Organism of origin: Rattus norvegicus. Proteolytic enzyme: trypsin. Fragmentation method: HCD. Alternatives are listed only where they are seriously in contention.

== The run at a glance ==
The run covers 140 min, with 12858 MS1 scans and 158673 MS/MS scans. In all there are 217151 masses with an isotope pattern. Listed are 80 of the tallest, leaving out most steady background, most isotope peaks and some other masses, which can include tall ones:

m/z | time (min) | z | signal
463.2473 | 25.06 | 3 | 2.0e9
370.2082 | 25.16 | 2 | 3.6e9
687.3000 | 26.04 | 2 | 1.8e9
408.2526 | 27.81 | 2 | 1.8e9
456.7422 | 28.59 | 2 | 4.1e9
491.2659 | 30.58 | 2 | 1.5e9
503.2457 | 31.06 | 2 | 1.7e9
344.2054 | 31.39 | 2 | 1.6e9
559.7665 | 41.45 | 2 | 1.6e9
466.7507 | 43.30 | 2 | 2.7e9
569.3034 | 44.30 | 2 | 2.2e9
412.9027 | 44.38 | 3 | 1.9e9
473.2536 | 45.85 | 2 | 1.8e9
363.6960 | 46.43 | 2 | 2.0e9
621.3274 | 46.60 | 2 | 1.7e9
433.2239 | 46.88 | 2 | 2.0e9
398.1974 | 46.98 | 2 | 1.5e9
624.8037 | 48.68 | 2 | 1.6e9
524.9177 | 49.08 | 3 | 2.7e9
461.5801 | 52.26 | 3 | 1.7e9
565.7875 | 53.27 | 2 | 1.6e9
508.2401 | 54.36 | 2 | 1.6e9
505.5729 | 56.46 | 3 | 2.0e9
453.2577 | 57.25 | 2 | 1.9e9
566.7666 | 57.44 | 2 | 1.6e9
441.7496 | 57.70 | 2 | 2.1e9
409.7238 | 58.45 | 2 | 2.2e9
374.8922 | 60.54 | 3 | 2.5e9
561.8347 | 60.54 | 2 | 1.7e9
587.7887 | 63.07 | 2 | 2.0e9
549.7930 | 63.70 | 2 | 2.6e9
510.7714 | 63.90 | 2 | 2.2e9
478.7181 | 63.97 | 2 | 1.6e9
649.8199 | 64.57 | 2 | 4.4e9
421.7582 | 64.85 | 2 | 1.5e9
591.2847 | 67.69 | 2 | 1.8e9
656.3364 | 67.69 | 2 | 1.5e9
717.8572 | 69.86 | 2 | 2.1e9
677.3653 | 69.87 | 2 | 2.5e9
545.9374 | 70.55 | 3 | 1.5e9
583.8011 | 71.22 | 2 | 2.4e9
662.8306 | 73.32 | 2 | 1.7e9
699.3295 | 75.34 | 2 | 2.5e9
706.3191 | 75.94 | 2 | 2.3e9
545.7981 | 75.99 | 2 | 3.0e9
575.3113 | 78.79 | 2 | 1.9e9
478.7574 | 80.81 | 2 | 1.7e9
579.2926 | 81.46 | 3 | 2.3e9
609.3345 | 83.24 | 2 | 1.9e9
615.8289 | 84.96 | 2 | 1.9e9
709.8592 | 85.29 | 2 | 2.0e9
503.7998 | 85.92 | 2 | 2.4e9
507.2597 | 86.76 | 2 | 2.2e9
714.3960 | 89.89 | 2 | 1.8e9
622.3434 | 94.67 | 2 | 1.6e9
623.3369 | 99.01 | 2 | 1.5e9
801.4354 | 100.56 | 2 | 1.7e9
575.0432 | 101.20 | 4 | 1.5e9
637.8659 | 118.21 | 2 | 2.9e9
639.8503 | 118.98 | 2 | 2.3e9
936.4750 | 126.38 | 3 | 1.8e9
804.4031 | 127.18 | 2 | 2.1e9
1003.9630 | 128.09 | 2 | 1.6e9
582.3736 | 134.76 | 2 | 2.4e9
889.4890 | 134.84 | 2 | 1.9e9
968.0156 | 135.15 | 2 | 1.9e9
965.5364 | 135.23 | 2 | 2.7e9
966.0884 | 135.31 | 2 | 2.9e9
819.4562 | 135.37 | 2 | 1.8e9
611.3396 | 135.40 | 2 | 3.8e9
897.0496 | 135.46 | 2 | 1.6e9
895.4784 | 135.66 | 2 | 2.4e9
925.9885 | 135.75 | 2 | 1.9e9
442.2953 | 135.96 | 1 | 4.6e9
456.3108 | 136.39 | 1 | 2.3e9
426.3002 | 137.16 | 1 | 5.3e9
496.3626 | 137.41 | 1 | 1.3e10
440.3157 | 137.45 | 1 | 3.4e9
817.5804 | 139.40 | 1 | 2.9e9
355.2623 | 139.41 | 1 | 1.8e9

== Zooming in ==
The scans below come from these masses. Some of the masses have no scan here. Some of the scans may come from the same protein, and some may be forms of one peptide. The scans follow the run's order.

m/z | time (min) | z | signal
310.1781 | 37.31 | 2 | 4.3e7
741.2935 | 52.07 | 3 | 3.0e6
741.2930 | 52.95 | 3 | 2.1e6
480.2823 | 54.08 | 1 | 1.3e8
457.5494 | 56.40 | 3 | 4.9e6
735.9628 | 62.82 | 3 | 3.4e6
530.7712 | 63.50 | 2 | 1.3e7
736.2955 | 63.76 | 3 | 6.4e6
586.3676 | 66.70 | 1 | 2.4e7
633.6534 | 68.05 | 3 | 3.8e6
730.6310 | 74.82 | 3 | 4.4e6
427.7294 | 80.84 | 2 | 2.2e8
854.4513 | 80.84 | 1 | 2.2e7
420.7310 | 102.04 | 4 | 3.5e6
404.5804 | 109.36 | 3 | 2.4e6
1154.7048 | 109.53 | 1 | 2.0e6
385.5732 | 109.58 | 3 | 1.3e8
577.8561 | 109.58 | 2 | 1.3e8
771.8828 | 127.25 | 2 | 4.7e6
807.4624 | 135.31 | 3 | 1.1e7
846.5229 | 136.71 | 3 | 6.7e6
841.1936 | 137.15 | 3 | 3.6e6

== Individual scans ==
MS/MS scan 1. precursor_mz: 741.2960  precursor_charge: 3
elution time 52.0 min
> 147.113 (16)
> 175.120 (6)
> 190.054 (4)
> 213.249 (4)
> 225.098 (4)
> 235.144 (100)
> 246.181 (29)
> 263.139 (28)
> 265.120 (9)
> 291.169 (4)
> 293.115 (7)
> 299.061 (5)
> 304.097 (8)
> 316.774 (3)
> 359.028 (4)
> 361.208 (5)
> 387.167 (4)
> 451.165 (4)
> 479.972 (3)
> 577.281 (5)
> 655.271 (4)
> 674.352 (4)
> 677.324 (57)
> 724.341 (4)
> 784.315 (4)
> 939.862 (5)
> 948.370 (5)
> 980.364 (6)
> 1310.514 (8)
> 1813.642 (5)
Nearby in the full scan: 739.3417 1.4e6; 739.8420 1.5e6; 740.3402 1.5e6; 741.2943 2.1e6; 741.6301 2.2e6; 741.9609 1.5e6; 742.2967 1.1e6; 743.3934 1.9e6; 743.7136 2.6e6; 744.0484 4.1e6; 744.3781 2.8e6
Identified fragments: 235.144: a2+ | 246.181: y2+ | 263.139: b2+ | 147.113: y1+ | 265.120: int(YE-CO) | 1310.514: b11+ | 293.115: int(YE) | 980.364: y16++ | 948.370: y16-CH4SO++ | 361.208: y3+ | 1813.642: y15-NH3+ | 784.315: y6+ | 655.271: y5+ | 225.098: int(HS)
Proposed peptide: VYEGMMHSSC[+57.0215]QQEM[+15.9949]M[+15.9949]DVK (70%)
From: Acyl-protein thioesterase 1 (Lypla1, P70470), if the peptide is right

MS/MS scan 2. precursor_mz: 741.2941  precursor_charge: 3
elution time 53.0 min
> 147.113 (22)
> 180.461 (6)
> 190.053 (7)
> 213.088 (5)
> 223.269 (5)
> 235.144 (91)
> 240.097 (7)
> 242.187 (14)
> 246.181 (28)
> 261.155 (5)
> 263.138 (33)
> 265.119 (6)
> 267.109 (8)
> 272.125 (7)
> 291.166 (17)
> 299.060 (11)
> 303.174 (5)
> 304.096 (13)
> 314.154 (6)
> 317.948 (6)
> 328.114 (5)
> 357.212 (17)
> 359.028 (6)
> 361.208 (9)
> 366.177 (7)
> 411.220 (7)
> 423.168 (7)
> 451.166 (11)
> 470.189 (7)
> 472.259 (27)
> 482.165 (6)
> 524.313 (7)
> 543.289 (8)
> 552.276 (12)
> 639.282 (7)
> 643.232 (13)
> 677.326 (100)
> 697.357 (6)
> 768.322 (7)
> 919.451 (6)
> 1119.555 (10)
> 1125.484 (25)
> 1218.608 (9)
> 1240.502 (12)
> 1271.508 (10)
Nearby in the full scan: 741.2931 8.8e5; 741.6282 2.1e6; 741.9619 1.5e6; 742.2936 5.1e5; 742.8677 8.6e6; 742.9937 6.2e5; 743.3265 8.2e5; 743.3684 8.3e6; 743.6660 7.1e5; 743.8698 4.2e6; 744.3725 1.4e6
Identified fragments: 235.144: a2+ | 263.138: b2+ | 246.181: y2+ | 147.113: y1+ | 1271.508: y10+ | 361.208: y3+ | 639.282: y5+ | 768.322: y6+
Proposed peptide: VYEGMM[+15.9949]HSSC[+57.0215]QQEMM[+15.9949]DVK (25%) or VYEGM[+15.9949]MHSSC[+57.0215]QQEMM[+15.9949]DVK (20%) or VYEGMM[+15.9949]HSSC[+57.0215]QQEM[+15.9949]MDVK (20%) or VYEGM[+15.9949]MHSSC[+57.0215]QQEM[+15.9949]MDVK (20%)
From: Acyl-protein thioesterase 1 (Lypla1, P70470)

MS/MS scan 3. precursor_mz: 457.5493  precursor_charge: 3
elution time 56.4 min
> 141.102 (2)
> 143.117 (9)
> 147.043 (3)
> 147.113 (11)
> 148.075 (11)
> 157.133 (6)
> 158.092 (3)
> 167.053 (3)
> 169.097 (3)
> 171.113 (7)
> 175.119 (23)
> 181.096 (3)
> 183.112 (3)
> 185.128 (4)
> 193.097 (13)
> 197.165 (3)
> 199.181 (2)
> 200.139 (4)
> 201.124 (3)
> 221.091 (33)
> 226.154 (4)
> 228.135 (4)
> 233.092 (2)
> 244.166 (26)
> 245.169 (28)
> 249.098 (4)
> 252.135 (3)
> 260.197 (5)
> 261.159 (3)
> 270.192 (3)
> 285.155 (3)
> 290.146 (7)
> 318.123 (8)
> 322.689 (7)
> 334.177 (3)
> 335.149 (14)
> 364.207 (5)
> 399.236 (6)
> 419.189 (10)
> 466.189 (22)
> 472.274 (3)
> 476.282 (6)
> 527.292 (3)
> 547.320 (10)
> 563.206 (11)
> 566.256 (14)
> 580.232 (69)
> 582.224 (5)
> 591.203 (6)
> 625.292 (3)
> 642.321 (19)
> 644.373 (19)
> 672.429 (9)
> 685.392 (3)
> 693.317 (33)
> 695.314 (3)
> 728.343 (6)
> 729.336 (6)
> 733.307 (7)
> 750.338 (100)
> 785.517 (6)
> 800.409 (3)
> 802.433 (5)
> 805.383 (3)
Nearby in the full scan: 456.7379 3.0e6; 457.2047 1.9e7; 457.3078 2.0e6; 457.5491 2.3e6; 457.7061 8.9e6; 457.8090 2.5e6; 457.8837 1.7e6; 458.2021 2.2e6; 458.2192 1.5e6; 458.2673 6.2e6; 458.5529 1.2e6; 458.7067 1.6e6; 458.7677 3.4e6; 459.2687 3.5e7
Identified fragments: 175.119: y1+ | 642.321: b5+ | 566.256: y4+ | 419.189: y3+ | 290.146: y2+ | 399.236: b3+ | 158.092: y1-NH3+ | 527.292: b4+ | 625.292: b5-NH3+ | 270.192: b2+ | 805.383: b6+
Proposed peptide: RIEQDYFEDR (90%)
From: Metaxin-2 (Mtx2, F7FAZ7)

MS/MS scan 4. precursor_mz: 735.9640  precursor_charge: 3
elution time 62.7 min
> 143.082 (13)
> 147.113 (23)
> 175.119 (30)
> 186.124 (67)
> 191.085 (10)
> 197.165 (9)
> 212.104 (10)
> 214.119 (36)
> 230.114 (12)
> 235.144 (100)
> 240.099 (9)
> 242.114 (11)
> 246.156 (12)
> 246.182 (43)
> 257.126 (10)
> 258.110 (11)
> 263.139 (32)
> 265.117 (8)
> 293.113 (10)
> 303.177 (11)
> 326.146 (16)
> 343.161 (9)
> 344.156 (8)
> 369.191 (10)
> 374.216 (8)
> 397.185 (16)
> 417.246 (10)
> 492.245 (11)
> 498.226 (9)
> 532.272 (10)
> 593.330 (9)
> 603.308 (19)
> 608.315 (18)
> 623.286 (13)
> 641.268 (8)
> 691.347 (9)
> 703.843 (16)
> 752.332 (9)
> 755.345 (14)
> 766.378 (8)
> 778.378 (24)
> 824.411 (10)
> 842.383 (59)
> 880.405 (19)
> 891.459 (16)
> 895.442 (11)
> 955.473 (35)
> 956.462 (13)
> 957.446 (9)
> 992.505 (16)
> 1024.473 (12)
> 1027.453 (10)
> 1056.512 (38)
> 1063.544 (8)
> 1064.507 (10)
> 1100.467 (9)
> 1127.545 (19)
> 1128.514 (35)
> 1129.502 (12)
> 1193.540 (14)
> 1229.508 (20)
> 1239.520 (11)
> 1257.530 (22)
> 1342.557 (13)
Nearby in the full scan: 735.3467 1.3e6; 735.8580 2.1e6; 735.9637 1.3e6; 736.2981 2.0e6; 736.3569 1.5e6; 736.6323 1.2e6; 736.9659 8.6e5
Identified fragments: 235.144: a2+ | 246.182: y2+ | 263.139: b2+ | 147.113: y1+ | 880.405: y7+ | 1342.557: y11+ | 623.286: y5+ | 492.245: y4+ | 752.332: y6+
Proposed peptide: VYEGM[+15.9949]MHSSC[+57.0215]QQEMMDVK (45%) or VYEGMM[+15.9949]HSSC[+57.0215]QQEMMDVK (45%)
From: Acyl-protein thioesterase 1 (Lypla1, P70470)
Probable co-eluting peptide: AGAGSATLSM[+15.9949]AYAGAR/2 at m/z 735.86, with 175.119: y1+ | 246.156: y2+ | 257.126: b4+ | 303.177: y3+ | 344.156: b5+ | 374.216: y4+ | 608.315: y6+ | 842.383: y8+ | 955.473: y9+ | 1056.512: y10+ | 1127.545: y11+

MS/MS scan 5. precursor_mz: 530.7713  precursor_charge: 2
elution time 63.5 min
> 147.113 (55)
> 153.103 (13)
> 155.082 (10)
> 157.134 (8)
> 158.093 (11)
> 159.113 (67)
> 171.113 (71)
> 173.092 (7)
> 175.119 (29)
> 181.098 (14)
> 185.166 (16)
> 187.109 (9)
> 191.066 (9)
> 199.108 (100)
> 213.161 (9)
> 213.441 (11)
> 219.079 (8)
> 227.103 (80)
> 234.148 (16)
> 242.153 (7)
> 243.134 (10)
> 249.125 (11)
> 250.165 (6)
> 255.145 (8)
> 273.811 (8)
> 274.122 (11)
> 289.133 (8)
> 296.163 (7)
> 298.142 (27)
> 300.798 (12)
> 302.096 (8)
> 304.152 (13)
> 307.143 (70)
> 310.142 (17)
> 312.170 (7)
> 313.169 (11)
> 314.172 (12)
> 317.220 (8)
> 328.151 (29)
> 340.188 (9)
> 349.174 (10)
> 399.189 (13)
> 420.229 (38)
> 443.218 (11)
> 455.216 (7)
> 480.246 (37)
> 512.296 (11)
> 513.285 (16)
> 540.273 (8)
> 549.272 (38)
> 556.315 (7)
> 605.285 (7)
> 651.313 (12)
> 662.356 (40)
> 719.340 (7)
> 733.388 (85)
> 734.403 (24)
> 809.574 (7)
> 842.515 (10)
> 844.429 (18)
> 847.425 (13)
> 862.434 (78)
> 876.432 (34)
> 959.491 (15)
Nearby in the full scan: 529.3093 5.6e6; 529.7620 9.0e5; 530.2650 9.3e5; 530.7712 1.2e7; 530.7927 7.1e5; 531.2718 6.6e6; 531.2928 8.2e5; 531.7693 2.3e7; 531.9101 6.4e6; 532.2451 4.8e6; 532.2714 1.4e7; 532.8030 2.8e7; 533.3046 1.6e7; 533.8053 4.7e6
Identified fragments: 199.108: b2+ | 733.388: y6+ | 227.103: int(PE) | 862.434: y7+ | 171.113: a2+ | 307.143: y2+ | 147.113: y1+ | 662.356: y5+ | 549.272: y4+ | 420.229: y3+ | 480.246: y8++ | 328.151: b3+ | 298.142: int(PEA) | 844.429: y7-H2O+ | 310.142: b3-H2O+ | 959.491: y8+ | 181.098: b2-H2O+ | 399.189: b4+ | 314.172: int(EAI) | 274.122: int(LC[+57.0215]) | 243.134: int(IE) | 289.133: y2-H2O+ | 296.163: int(EAI-H2O)
Proposed peptide: TPEAIELC[+57.0215]K (99%)
From: Acetyl-coenzyme A transporter 1 (Slc33a1, Q6AYY8)

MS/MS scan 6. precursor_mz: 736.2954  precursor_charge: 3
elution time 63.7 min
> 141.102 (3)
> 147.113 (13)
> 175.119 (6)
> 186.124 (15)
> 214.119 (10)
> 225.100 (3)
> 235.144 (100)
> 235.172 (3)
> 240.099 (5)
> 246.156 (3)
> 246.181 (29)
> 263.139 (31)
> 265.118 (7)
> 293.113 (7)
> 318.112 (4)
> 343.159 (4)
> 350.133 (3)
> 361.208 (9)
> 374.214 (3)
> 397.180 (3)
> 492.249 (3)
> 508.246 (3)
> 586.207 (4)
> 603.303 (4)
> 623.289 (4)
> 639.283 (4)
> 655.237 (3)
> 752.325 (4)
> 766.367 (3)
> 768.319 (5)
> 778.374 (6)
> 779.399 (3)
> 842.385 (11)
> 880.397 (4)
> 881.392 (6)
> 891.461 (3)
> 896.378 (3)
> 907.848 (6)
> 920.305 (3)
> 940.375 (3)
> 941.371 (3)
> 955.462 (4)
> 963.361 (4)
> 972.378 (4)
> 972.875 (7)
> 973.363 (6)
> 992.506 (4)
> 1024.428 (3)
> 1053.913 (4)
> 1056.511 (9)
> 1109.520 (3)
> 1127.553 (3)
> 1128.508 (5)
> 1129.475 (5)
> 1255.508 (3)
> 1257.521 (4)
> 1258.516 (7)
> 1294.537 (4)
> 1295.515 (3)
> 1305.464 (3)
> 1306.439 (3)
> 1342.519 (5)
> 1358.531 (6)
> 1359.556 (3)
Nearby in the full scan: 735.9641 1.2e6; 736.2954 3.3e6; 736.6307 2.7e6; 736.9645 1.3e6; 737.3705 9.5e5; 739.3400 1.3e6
Identified fragments: 235.144: a2+ | 263.139: b2+ | 246.181: y2+ | 147.113: y1+ | 361.208: y3+ | 293.113: int(YE) | 265.118: int(YE-CO) | 972.875: y16++ isotope | 907.848: y15++ | 1358.531: y11+ | 768.319: y6+ | 639.283: y5+ | 318.112: int(EGM) | 1053.913: y17++ | 1294.537: y11-CH4SO+ | 963.361: y16-H2O++ | 972.378: y16++ | 896.378: y7+ | 492.249: y4+ | 350.133: int(YEG) | 225.100: int(HS) | 1024.428: y8+ | 940.375: y16-CH4SO++
Proposed peptide: VYEGMMHSSC[+57.0215]QQEM[+15.9949]MDVK selected as M+1 (45%) or VYEGMMHSSC[+57.0215]QQEMM[+15.9949]DVK selected as M+1 (25%) or VYEGM[+15.9949]MHSSC[+57.0215]QQEMMDVK selected as M+1 (10%) or VYEGMM[+15.9949]HSSC[+57.0215]QQEMMDVK selected as M+1 (10%)
From: Acyl-protein thioesterase 1 (Lypla1, P70470)

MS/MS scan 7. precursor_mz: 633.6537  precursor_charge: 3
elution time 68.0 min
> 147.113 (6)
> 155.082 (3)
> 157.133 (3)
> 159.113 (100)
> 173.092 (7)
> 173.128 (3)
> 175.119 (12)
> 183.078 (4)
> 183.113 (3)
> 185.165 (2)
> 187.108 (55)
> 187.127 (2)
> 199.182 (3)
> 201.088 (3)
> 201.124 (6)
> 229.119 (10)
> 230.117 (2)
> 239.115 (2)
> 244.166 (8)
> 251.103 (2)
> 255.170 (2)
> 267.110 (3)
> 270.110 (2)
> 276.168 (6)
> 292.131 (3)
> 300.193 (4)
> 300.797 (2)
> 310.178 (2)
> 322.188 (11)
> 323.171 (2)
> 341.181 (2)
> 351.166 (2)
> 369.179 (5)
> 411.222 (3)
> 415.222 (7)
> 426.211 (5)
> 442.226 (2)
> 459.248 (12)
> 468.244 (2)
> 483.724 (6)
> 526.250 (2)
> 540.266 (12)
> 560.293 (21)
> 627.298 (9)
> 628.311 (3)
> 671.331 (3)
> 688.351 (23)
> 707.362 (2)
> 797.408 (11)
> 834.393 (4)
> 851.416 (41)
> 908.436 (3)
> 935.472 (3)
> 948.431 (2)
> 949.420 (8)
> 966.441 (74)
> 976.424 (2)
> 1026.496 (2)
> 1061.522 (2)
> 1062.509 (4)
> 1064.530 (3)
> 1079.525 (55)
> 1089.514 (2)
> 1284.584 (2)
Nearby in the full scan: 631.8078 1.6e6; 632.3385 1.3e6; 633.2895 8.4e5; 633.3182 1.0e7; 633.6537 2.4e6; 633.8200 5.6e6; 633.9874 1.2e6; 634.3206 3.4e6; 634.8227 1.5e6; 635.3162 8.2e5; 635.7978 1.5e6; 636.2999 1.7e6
Identified fragments: 797.408: y7+ | 627.298: y5+ | 173.092: a2+ | 147.113: y1+ | 369.179: b4-H2O+ | 183.078: b2-H2O+ | 411.222: y3+ | 908.436: y8-NH3+ | 201.088: b2+ | 270.110: b3-H2O+ | 1284.584: y11+ | 526.250: y4+ | 310.178: y2+ | 1026.496: y9+ | 468.244: b5-H2O+
Proposed peptide: EASVVKEETQGITDTYK selected as M+1 (90%)
From: Acetyl-coenzyme A transporter 1 (Slc33a1, Q6AYY8)

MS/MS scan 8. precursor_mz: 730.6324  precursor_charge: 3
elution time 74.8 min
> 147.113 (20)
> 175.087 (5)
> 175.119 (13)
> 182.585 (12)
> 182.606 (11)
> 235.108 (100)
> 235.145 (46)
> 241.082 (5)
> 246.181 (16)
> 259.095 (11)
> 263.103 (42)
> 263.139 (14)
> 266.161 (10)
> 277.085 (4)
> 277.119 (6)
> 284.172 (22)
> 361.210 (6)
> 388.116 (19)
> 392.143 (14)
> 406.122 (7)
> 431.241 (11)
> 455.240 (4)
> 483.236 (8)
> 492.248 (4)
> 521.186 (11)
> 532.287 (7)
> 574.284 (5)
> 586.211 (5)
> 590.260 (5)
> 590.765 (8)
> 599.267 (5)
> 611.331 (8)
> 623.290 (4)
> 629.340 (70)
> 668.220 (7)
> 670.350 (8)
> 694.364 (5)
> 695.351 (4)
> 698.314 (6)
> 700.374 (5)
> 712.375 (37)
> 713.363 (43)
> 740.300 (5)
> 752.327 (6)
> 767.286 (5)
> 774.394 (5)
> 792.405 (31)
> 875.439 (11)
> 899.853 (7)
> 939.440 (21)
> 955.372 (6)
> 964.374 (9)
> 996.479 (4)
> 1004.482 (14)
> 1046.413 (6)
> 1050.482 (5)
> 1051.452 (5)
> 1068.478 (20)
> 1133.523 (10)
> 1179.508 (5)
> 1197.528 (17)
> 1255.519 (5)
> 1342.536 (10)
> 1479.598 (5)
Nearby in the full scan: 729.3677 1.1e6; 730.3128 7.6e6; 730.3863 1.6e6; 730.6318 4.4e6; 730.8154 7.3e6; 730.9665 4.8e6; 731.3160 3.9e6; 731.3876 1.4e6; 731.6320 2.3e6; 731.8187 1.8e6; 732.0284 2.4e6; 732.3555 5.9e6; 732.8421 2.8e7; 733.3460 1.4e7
Identified fragments: 235.145: a2+ | 147.113: y1+ | 246.181: y2+ | 263.139: b2+ | 1342.536: y11+ | 964.374: y16++ | 899.853: y15++ | 361.210: y3+ | 752.327: y6+ | 955.372: y16-H2O++ | 740.300: y12++ | 1479.598: y12+ | 1255.519: y10+ | 623.290: y5+ | 492.248: y4+
Proposed peptide: VYEGMMHSSC[+57.0215]QQEMMDVK (99%)
From: Acyl-protein thioesterase 1 (Lypla1, P70470)
Probable co-eluting peptide: DFEEM[+15.9949]YPTFHK/2 at m/z 730.31, with 263.103: b2+ | 284.172: y2+ | 392.143: b3+ | 431.241: y3+ | 521.186: b4+ | 532.287: y4+ | 629.340: y5+ | 668.220: b5+ | 792.405: y6+ | 939.440: y7+ | 1068.478: y8+ | 1197.528: y9+

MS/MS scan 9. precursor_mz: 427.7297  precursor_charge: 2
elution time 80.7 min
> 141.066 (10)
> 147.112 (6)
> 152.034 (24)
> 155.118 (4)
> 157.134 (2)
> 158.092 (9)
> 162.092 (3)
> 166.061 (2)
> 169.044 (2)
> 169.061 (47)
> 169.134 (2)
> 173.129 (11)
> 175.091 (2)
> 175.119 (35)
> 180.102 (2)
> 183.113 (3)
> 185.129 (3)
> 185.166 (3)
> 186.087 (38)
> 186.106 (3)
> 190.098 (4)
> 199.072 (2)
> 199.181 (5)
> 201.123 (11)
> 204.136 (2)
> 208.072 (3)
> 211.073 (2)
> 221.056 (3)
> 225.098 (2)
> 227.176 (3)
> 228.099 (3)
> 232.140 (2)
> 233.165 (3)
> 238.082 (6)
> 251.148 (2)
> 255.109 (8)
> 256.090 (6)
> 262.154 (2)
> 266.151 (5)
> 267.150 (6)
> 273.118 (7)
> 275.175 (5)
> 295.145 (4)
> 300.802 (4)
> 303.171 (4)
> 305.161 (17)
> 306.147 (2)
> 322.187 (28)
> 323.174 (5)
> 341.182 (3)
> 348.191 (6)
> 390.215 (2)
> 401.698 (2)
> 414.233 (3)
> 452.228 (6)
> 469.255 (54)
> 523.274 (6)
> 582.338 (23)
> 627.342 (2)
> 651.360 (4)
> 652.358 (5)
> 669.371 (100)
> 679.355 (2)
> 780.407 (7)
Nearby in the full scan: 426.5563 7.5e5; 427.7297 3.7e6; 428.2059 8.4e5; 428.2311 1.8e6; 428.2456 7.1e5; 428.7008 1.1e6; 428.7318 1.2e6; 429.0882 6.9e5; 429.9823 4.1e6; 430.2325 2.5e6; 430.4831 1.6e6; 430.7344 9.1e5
Identified fragments: 669.371: y5+ | 469.255: y3+ | 169.061: b2-NH3+ | 186.087: b2+ | 175.119: y1+ | 322.187: y2+ | 582.338: y4+ | 305.161: y2-NH3+ | 201.123: int(SL) | 173.129: int(SL-CO) | 158.092: a2+ | 255.109: b3-H2O+ | 273.118: b3+ | 780.407: y6-NH3+ | 452.228: y3-NH3+ | 256.090: b3-NH3+ | 267.150: int(FF-CO) | 348.191: int(SLF) | 651.360: y5-H2O+ | 295.145: int(FF) | 183.113: int(SL-H2O) | 390.215: y6-H2O++
Proposed peptide: GQSLFFR (99%)
From: Putative protein-lysine deacylase ABHD14B (Abhd14b, Q6DGG1)

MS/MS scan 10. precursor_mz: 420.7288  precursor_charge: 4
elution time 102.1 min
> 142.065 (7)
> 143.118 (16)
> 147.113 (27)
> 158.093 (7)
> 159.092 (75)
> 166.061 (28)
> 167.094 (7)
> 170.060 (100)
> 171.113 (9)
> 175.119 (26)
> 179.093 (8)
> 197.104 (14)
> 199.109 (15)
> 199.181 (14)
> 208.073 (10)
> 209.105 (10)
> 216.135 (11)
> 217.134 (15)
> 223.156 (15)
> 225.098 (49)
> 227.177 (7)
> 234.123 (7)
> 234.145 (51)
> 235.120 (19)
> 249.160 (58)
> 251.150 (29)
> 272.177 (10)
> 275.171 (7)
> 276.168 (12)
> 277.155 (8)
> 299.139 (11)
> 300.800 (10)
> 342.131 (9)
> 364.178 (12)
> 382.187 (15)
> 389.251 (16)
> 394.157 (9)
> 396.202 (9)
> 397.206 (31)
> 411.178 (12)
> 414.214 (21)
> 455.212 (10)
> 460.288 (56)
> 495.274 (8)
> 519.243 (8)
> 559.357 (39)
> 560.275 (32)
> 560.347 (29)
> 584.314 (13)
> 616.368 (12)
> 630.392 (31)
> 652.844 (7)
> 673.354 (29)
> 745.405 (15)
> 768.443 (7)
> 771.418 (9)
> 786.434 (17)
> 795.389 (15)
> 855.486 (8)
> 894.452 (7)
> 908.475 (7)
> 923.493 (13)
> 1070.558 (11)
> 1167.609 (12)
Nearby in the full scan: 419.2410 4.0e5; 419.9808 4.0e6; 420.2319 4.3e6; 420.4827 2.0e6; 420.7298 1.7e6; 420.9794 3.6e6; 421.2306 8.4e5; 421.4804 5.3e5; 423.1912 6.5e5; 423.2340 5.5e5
Identified fragments: 234.145: y2+ | 560.275: y4+ | 397.206: y3+ | 673.354: y5+ | 147.113: y1+ | 414.214: int(YIH) | 786.434: y6+ | 199.109: y3++ | 382.187: int(HPF) | 923.493: y7+ | 584.314: y9++ | 1167.609: y9+ | 216.135: y2-H2O+ | 1070.558: y8+ | 771.418: int(PFHLLY) | 495.274: b4-H2O+ | 519.243: int(HPFH) | 894.452: b7+ | 768.443: y6-H2O+ | 652.844: y10++
Proposed peptide: VYIHPFHLLYYSK (99%)
From: Angiotensinogen (Agt, P01015)
Probable co-eluting peptide: WSHWILSHAVALTR/4 at m/z 419.98, with 175.119: y1+ | 276.168: y2+ | 389.251: y3+ | 411.178: b3+ | 460.288: y4+ | 559.357: y5+ | 630.392: y6+

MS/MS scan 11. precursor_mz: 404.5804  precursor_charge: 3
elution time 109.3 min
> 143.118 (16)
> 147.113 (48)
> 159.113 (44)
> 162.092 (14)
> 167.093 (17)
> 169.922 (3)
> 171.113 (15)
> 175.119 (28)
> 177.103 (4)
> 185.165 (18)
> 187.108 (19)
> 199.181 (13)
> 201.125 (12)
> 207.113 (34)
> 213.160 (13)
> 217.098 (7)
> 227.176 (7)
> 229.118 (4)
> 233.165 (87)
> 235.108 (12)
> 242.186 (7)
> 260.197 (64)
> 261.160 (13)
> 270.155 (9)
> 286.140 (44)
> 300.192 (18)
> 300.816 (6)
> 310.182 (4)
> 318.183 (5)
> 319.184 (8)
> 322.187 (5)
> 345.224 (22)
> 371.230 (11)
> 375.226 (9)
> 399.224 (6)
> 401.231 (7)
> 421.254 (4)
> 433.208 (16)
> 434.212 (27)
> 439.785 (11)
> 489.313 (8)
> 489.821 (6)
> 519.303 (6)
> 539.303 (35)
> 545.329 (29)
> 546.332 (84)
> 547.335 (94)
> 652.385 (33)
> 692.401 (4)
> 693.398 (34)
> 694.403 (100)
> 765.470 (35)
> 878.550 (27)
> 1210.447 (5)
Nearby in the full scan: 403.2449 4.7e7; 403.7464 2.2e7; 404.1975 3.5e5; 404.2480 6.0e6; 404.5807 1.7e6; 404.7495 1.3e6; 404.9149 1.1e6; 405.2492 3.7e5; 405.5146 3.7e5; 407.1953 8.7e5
Identified fragments: 765.470: y6+ | 539.303: y4+ | 207.113: a2+ | 652.385: y5+ | 175.119: y1+ | 878.550: y7+ | 345.224: y3+ | 300.192: int(SVL) | 235.108: b2+ | 439.785: y7++ | 270.155: y4++ | 489.313: y8++ | 217.098: b2-H2O+ | 519.303: b9++ | 318.183: y5-NH3++ | 421.254: int(LLH[+57.0215])
Proposed peptide: FSVLLLH[+57.0215]GIR (75%)
From: Putative protein-lysine deacylase ABHD14B (Abhd14b, Q6DGG1), if the peptide is right

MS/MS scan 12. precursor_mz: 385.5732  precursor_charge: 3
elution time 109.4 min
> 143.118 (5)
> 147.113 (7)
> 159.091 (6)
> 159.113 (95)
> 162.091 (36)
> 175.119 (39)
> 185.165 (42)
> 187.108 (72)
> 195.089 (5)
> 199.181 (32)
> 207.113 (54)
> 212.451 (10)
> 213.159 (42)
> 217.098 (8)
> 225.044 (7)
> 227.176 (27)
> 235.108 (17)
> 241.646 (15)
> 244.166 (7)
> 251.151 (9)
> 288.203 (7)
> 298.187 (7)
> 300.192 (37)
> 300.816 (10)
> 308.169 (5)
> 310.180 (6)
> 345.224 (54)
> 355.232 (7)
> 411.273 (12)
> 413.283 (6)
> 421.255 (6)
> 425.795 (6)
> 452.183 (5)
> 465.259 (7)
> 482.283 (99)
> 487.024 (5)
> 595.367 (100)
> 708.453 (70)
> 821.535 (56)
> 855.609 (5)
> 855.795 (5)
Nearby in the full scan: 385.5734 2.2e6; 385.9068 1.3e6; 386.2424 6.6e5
Identified fragments: 595.367: y5+ | 482.283: y4+ | 159.113: int(SV-CO) | 187.108: int(SV) | 708.453: y6+ | 821.535: y7+ | 207.113: a2+ | 345.224: y3+ | 213.159: int(VL) | 185.165: int(VL-CO) | 175.119: y1+ | 300.192: int(SVL) | 199.181: int(LL-CO) | 227.176: int(LL) | 235.108: b2+ | 241.646: y4++ | 411.273: y7++ | 251.151: int(LH) | 217.098: b2-H2O+ | 288.203: y2+ | 298.187: y5++ | 465.259: y4-NH3+ | 421.255: int(LLHG) | 195.089: int(HG) | 308.169: int(LHG)
Proposed peptide: FSVLLLHGIR (99%)
From: Putative protein-lysine deacylase ABHD14B (Abhd14b, Q6DGG1)

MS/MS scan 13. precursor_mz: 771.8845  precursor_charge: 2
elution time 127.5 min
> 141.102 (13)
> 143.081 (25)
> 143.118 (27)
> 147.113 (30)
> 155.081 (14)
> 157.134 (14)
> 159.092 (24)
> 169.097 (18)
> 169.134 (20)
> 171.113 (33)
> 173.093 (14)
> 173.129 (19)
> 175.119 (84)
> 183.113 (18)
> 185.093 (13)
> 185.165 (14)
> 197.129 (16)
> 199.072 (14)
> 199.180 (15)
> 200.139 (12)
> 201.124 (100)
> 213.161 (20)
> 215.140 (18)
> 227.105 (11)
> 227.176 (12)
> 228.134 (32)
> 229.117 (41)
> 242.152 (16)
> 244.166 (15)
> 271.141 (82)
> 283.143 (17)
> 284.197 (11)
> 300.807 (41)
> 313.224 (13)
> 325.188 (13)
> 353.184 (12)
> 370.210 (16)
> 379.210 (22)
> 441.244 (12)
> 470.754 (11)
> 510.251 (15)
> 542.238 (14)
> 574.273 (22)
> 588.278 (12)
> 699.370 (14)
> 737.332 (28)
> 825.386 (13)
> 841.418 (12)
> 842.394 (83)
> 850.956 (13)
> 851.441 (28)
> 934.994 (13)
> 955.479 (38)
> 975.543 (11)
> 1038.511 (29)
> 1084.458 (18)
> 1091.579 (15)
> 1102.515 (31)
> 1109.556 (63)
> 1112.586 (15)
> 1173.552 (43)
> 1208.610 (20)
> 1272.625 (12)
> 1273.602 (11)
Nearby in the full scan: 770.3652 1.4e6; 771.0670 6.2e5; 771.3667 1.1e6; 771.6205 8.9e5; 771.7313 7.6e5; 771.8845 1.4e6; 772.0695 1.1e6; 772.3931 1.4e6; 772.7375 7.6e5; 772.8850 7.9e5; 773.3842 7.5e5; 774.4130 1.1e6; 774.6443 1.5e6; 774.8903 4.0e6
Identified fragments: 175.119: y1+ | 842.394: y7+ | 271.141: b3+ | 1109.556: y10-CH4SO+ | 1173.552: y10+ | 955.479: y8+ | 1102.515: y9+ | 143.081: b2+ | 379.210: y3+ | 370.210: b4+ | 510.251: y4+ | 825.386: y7-NH3+ | 1272.625: y11+ | 441.244: b5+ | 353.184: b4-NH3+ | 588.278: b6+
Proposed peptide: AAQVAM[+15.9949]IANFMGFR (99%)
From: Angiotensinogen (Agt, P01015)

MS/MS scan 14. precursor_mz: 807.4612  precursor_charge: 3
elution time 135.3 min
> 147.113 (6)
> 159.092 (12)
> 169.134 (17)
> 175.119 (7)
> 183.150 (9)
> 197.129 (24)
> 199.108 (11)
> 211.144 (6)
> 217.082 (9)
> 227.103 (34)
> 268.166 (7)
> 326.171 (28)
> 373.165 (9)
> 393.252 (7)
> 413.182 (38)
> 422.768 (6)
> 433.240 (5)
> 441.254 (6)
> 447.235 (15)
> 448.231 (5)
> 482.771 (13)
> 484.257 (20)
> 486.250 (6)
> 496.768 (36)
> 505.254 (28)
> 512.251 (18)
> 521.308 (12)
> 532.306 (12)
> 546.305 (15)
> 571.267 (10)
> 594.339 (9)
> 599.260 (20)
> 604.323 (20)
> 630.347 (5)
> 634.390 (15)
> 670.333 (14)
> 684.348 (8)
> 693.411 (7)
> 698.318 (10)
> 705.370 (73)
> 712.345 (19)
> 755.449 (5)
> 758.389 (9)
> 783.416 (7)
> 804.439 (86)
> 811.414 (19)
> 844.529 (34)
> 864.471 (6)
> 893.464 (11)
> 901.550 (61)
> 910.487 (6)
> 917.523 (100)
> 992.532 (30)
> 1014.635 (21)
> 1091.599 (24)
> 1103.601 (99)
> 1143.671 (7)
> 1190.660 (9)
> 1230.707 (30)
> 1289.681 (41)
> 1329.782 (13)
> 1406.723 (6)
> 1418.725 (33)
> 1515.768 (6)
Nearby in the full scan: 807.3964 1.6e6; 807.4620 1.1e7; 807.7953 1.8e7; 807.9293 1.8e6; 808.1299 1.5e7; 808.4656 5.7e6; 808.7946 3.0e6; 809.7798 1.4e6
Identified fragments: 901.550: y8+ | 496.768: b9++ | 844.529: y7+ | 1230.707: y11+ | 992.532: b9+ | 1091.599: b10+ | 197.129: b2+ | 1014.635: y9+ | 169.134: a2+ | 634.390: y5+ | 546.305: b10++ | 1329.782: y12+ | 521.308: y4+ | 1190.660: b11+ | 594.339: b5+ | 1143.671: y10+ | 693.411: b6+ | 393.252: y3+ | 268.166: int(LGP) | 864.471: b8+ | 422.768: y7++ | 147.113: y1+ | 630.347: b12-H2O++
Proposed peptide: VPFIHVGNQVVSELGPIIQFVK (99%)
From: Metaxin-2 (Mtx2, F7FAZ7)

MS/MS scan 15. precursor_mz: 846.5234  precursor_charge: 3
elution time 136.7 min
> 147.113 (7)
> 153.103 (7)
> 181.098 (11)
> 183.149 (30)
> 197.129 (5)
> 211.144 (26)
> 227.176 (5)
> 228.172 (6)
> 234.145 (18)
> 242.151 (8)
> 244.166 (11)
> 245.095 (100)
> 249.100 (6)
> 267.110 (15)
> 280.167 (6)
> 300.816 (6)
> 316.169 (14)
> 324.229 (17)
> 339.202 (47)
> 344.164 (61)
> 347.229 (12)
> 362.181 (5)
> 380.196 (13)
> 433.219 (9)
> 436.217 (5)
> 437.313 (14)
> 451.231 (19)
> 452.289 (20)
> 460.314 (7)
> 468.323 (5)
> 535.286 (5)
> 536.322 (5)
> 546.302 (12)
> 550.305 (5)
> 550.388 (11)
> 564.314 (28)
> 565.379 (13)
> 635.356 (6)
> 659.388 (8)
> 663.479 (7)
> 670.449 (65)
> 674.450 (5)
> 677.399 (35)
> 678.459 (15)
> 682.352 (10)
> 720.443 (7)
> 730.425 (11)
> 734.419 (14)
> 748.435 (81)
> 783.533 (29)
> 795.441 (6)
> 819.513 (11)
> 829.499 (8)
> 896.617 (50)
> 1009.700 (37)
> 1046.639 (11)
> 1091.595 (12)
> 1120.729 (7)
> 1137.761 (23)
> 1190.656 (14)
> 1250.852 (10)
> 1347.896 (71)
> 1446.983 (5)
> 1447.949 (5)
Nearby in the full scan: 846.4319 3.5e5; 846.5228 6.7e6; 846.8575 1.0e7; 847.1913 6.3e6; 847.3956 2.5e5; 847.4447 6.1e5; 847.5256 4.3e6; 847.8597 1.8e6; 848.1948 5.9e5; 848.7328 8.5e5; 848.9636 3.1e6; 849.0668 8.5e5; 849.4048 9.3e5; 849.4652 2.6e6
Identified fragments: 245.095: int(PM[+15.9949]) | 748.435: b7+ | 1347.896: y12+ | 670.449: y6+ | 344.164: int(VPM[+15.9949]) | 896.617: y8+ | 339.202: b6++ | 1009.700: y9+ | 677.399: b6+ | 183.149: int(PL-CO) | 783.533: y7+ | 564.314: b5+ | 211.144: int(PL) | 1137.761: y10+ | 452.289: int(PLQI) | 451.231: b4+ | 234.145: y2+ | 324.229: int(ILP) | 678.459: int(PLQIIL) | 267.110: b2+ | 1190.656: b11+ | 437.313: int(IILP) | 380.196: b3+ | 546.302: b10++ | 347.229: y3+ | 1091.595: b10+ | 730.425: b7-H2O+ | 1250.852: y11+ | 433.219: b4-H2O+ | 242.151: int(LQ) | 829.499: b8-H2O+ | 659.388: b6-H2O+ | 1120.729: y10-NH3+ | 147.113: y1+ | 720.443: a7+ | 460.314: y4+ | 249.100: b2-H2O+ | 635.356: b12-H2O++ | 536.322: a5+ | 1446.983: y13+ | 227.176: int(LL) | 197.129: int(VP) | 362.181: b3-H2O+ | 674.450: y12++
Proposed peptide: EHLALLAVPM[+15.9949]VPLQIILPLLISK (99%)
From: Acetyl-coenzyme A transporter 1 (Slc33a1, Q6AYY8)

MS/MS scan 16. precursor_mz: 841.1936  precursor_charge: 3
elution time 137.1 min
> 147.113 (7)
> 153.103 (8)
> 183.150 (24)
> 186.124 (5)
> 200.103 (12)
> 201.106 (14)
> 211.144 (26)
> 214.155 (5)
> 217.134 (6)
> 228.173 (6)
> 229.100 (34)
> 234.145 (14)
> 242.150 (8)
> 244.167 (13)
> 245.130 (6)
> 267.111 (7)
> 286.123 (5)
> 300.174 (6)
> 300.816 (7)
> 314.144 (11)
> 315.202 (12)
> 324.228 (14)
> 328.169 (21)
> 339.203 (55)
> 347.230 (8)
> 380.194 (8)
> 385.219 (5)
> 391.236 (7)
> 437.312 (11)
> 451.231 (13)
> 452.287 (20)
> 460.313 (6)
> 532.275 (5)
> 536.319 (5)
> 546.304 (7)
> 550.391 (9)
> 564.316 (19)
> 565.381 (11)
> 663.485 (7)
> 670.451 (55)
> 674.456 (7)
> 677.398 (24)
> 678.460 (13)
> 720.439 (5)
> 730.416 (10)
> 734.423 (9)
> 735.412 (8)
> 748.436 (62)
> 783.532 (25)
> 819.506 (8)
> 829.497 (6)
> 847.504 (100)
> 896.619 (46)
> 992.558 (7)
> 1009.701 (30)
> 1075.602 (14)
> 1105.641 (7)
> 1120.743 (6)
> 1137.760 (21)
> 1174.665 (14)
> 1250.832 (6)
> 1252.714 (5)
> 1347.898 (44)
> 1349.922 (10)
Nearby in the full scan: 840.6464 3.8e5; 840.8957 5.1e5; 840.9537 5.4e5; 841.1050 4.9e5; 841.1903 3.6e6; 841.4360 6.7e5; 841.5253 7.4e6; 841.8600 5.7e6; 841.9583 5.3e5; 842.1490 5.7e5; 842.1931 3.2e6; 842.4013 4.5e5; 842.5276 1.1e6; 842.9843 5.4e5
Compared with scan 15, the neutral mass is about 15.99 Da lighter. Recurring here: that scan's y4+, y6+, y7+, y8+, y9+, y10+, y12+ and y12++. Shifted by that mass: scan 15's b10+ to 1075.602, b11+ to 1174.665.
Identified fragments: 847.504: b8+ | 748.436: b7+ | 339.203: b6++ | 670.451: y6+ | 896.619: y8+ | 1347.898: y12+ | 229.100: int(PM) | 1009.701: y9+ | 211.144: int(PL) | 783.532: y7+ | 677.398: b6+ | 183.150: int(PL-CO) | 328.169: int(VPM) | 1137.760: y10+ | 452.287: int(PLQI) | 564.316: b5+ | 201.106: int(PM-CO) | 234.145: y2+ | 1174.665: b11+ | 324.228: int(ILP) | 1075.602: b10+ | 451.231: b4+ | 678.460: int(PLQIIL) | 437.312: int(IILP) | 380.194: b3+ | 347.230: y3+ | 819.506: a8+ | 242.150: int(LQ) | 546.304: b5-H2O+ | 267.111: b2+ | 674.456: y12++ | 147.113: y1+ | 829.497: b8-H2O+ | 1120.743: y10-NH3+ | 460.313: y4+ | 720.439: a7+ | 536.319: a5+ | 214.155: int(LQ-CO)
Proposed peptide: EHLALLAVPMVPLQIILPLLISK (98%)
From: Acetyl-coenzyme A transporter 1 (Slc33a1, Q6AYY8)

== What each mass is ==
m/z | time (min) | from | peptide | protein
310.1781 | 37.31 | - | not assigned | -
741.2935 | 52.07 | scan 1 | VYEGMMHSSC[+57.0215]QQEM[+15.9949]M[+15.9949]DVK (uncertain) | Lypla1, if the peptide is right
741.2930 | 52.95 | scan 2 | VYEGMM[+15.9949]HSSC[+57.0215]QQEMM[+15.9949]DVK (site uncertain) | Lypla1
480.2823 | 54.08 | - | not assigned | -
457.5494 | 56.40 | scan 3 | RIEQDYFEDR | Mtx2
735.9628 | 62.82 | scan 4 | VYEGM[+15.9949]MHSSC[+57.0215]QQEMMDVK (site uncertain) | Lypla1
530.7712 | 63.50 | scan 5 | TPEAIELC[+57.0215]K | Slc33a1
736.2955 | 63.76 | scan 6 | VYEGMMHSSC[+57.0215]QQEM[+15.9949]MDVK selected as M+1 (site uncertain) | Lypla1
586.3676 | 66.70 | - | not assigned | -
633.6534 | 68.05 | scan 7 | EASVVKEETQGITDTYK selected as M+1 | Slc33a1
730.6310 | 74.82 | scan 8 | VYEGMMHSSC[+57.0215]QQEMMDVK | Lypla1
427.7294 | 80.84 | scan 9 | GQSLFFR | Abhd14b
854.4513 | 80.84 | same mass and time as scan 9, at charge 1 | GQSLFFR | Abhd14b
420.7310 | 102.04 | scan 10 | VYIHPFHLLYYSK | Agt
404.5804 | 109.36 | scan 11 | FSVLLLH[+57.0215]GIR (uncertain) | Abhd14b, if the peptide is right
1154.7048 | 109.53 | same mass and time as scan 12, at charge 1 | FSVLLLHGIR | Abhd14b
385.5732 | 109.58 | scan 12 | FSVLLLHGIR | Abhd14b
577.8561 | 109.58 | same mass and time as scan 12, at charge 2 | FSVLLLHGIR | Abhd14b
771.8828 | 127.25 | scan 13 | AAQVAM[+15.9949]IANFMGFR | Agt
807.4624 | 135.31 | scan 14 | VPFIHVGNQVVSELGPIIQFVK | Mtx2
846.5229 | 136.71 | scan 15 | EHLALLAVPM[+15.9949]VPLQIILPLLISK | Slc33a1
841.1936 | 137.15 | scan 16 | EHLALLAVPMVPLQIILPLLISK | Slc33a1

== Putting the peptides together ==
- Scans 3 and 14: 2 peptides of Metaxin-2 (Mtx2, F7FAZ7). These scans cover residues 72-93 and 248-257 of its 263 residues.
- Scans 5, 7, 15 and 16: 3 peptides of Acetyl-coenzyme A transporter 1 (Slc33a1, Q6AYY8). These scans cover residues 284-300, 344-366 and 490-498 of its 550 residues.
- Scans 9 and 12: 2 peptides of Putative protein-lysine deacylase ABHD14B (Abhd14b, Q6DGG1). These scans cover residues 15-21 and 33-42 of its 210 residues. Scan 11 may belong here too.
- Scans 10 and 13: 2 peptides of Angiotensinogen (Agt, P01015). These scans cover residues 27-39 and 94-107 of its 477 residues.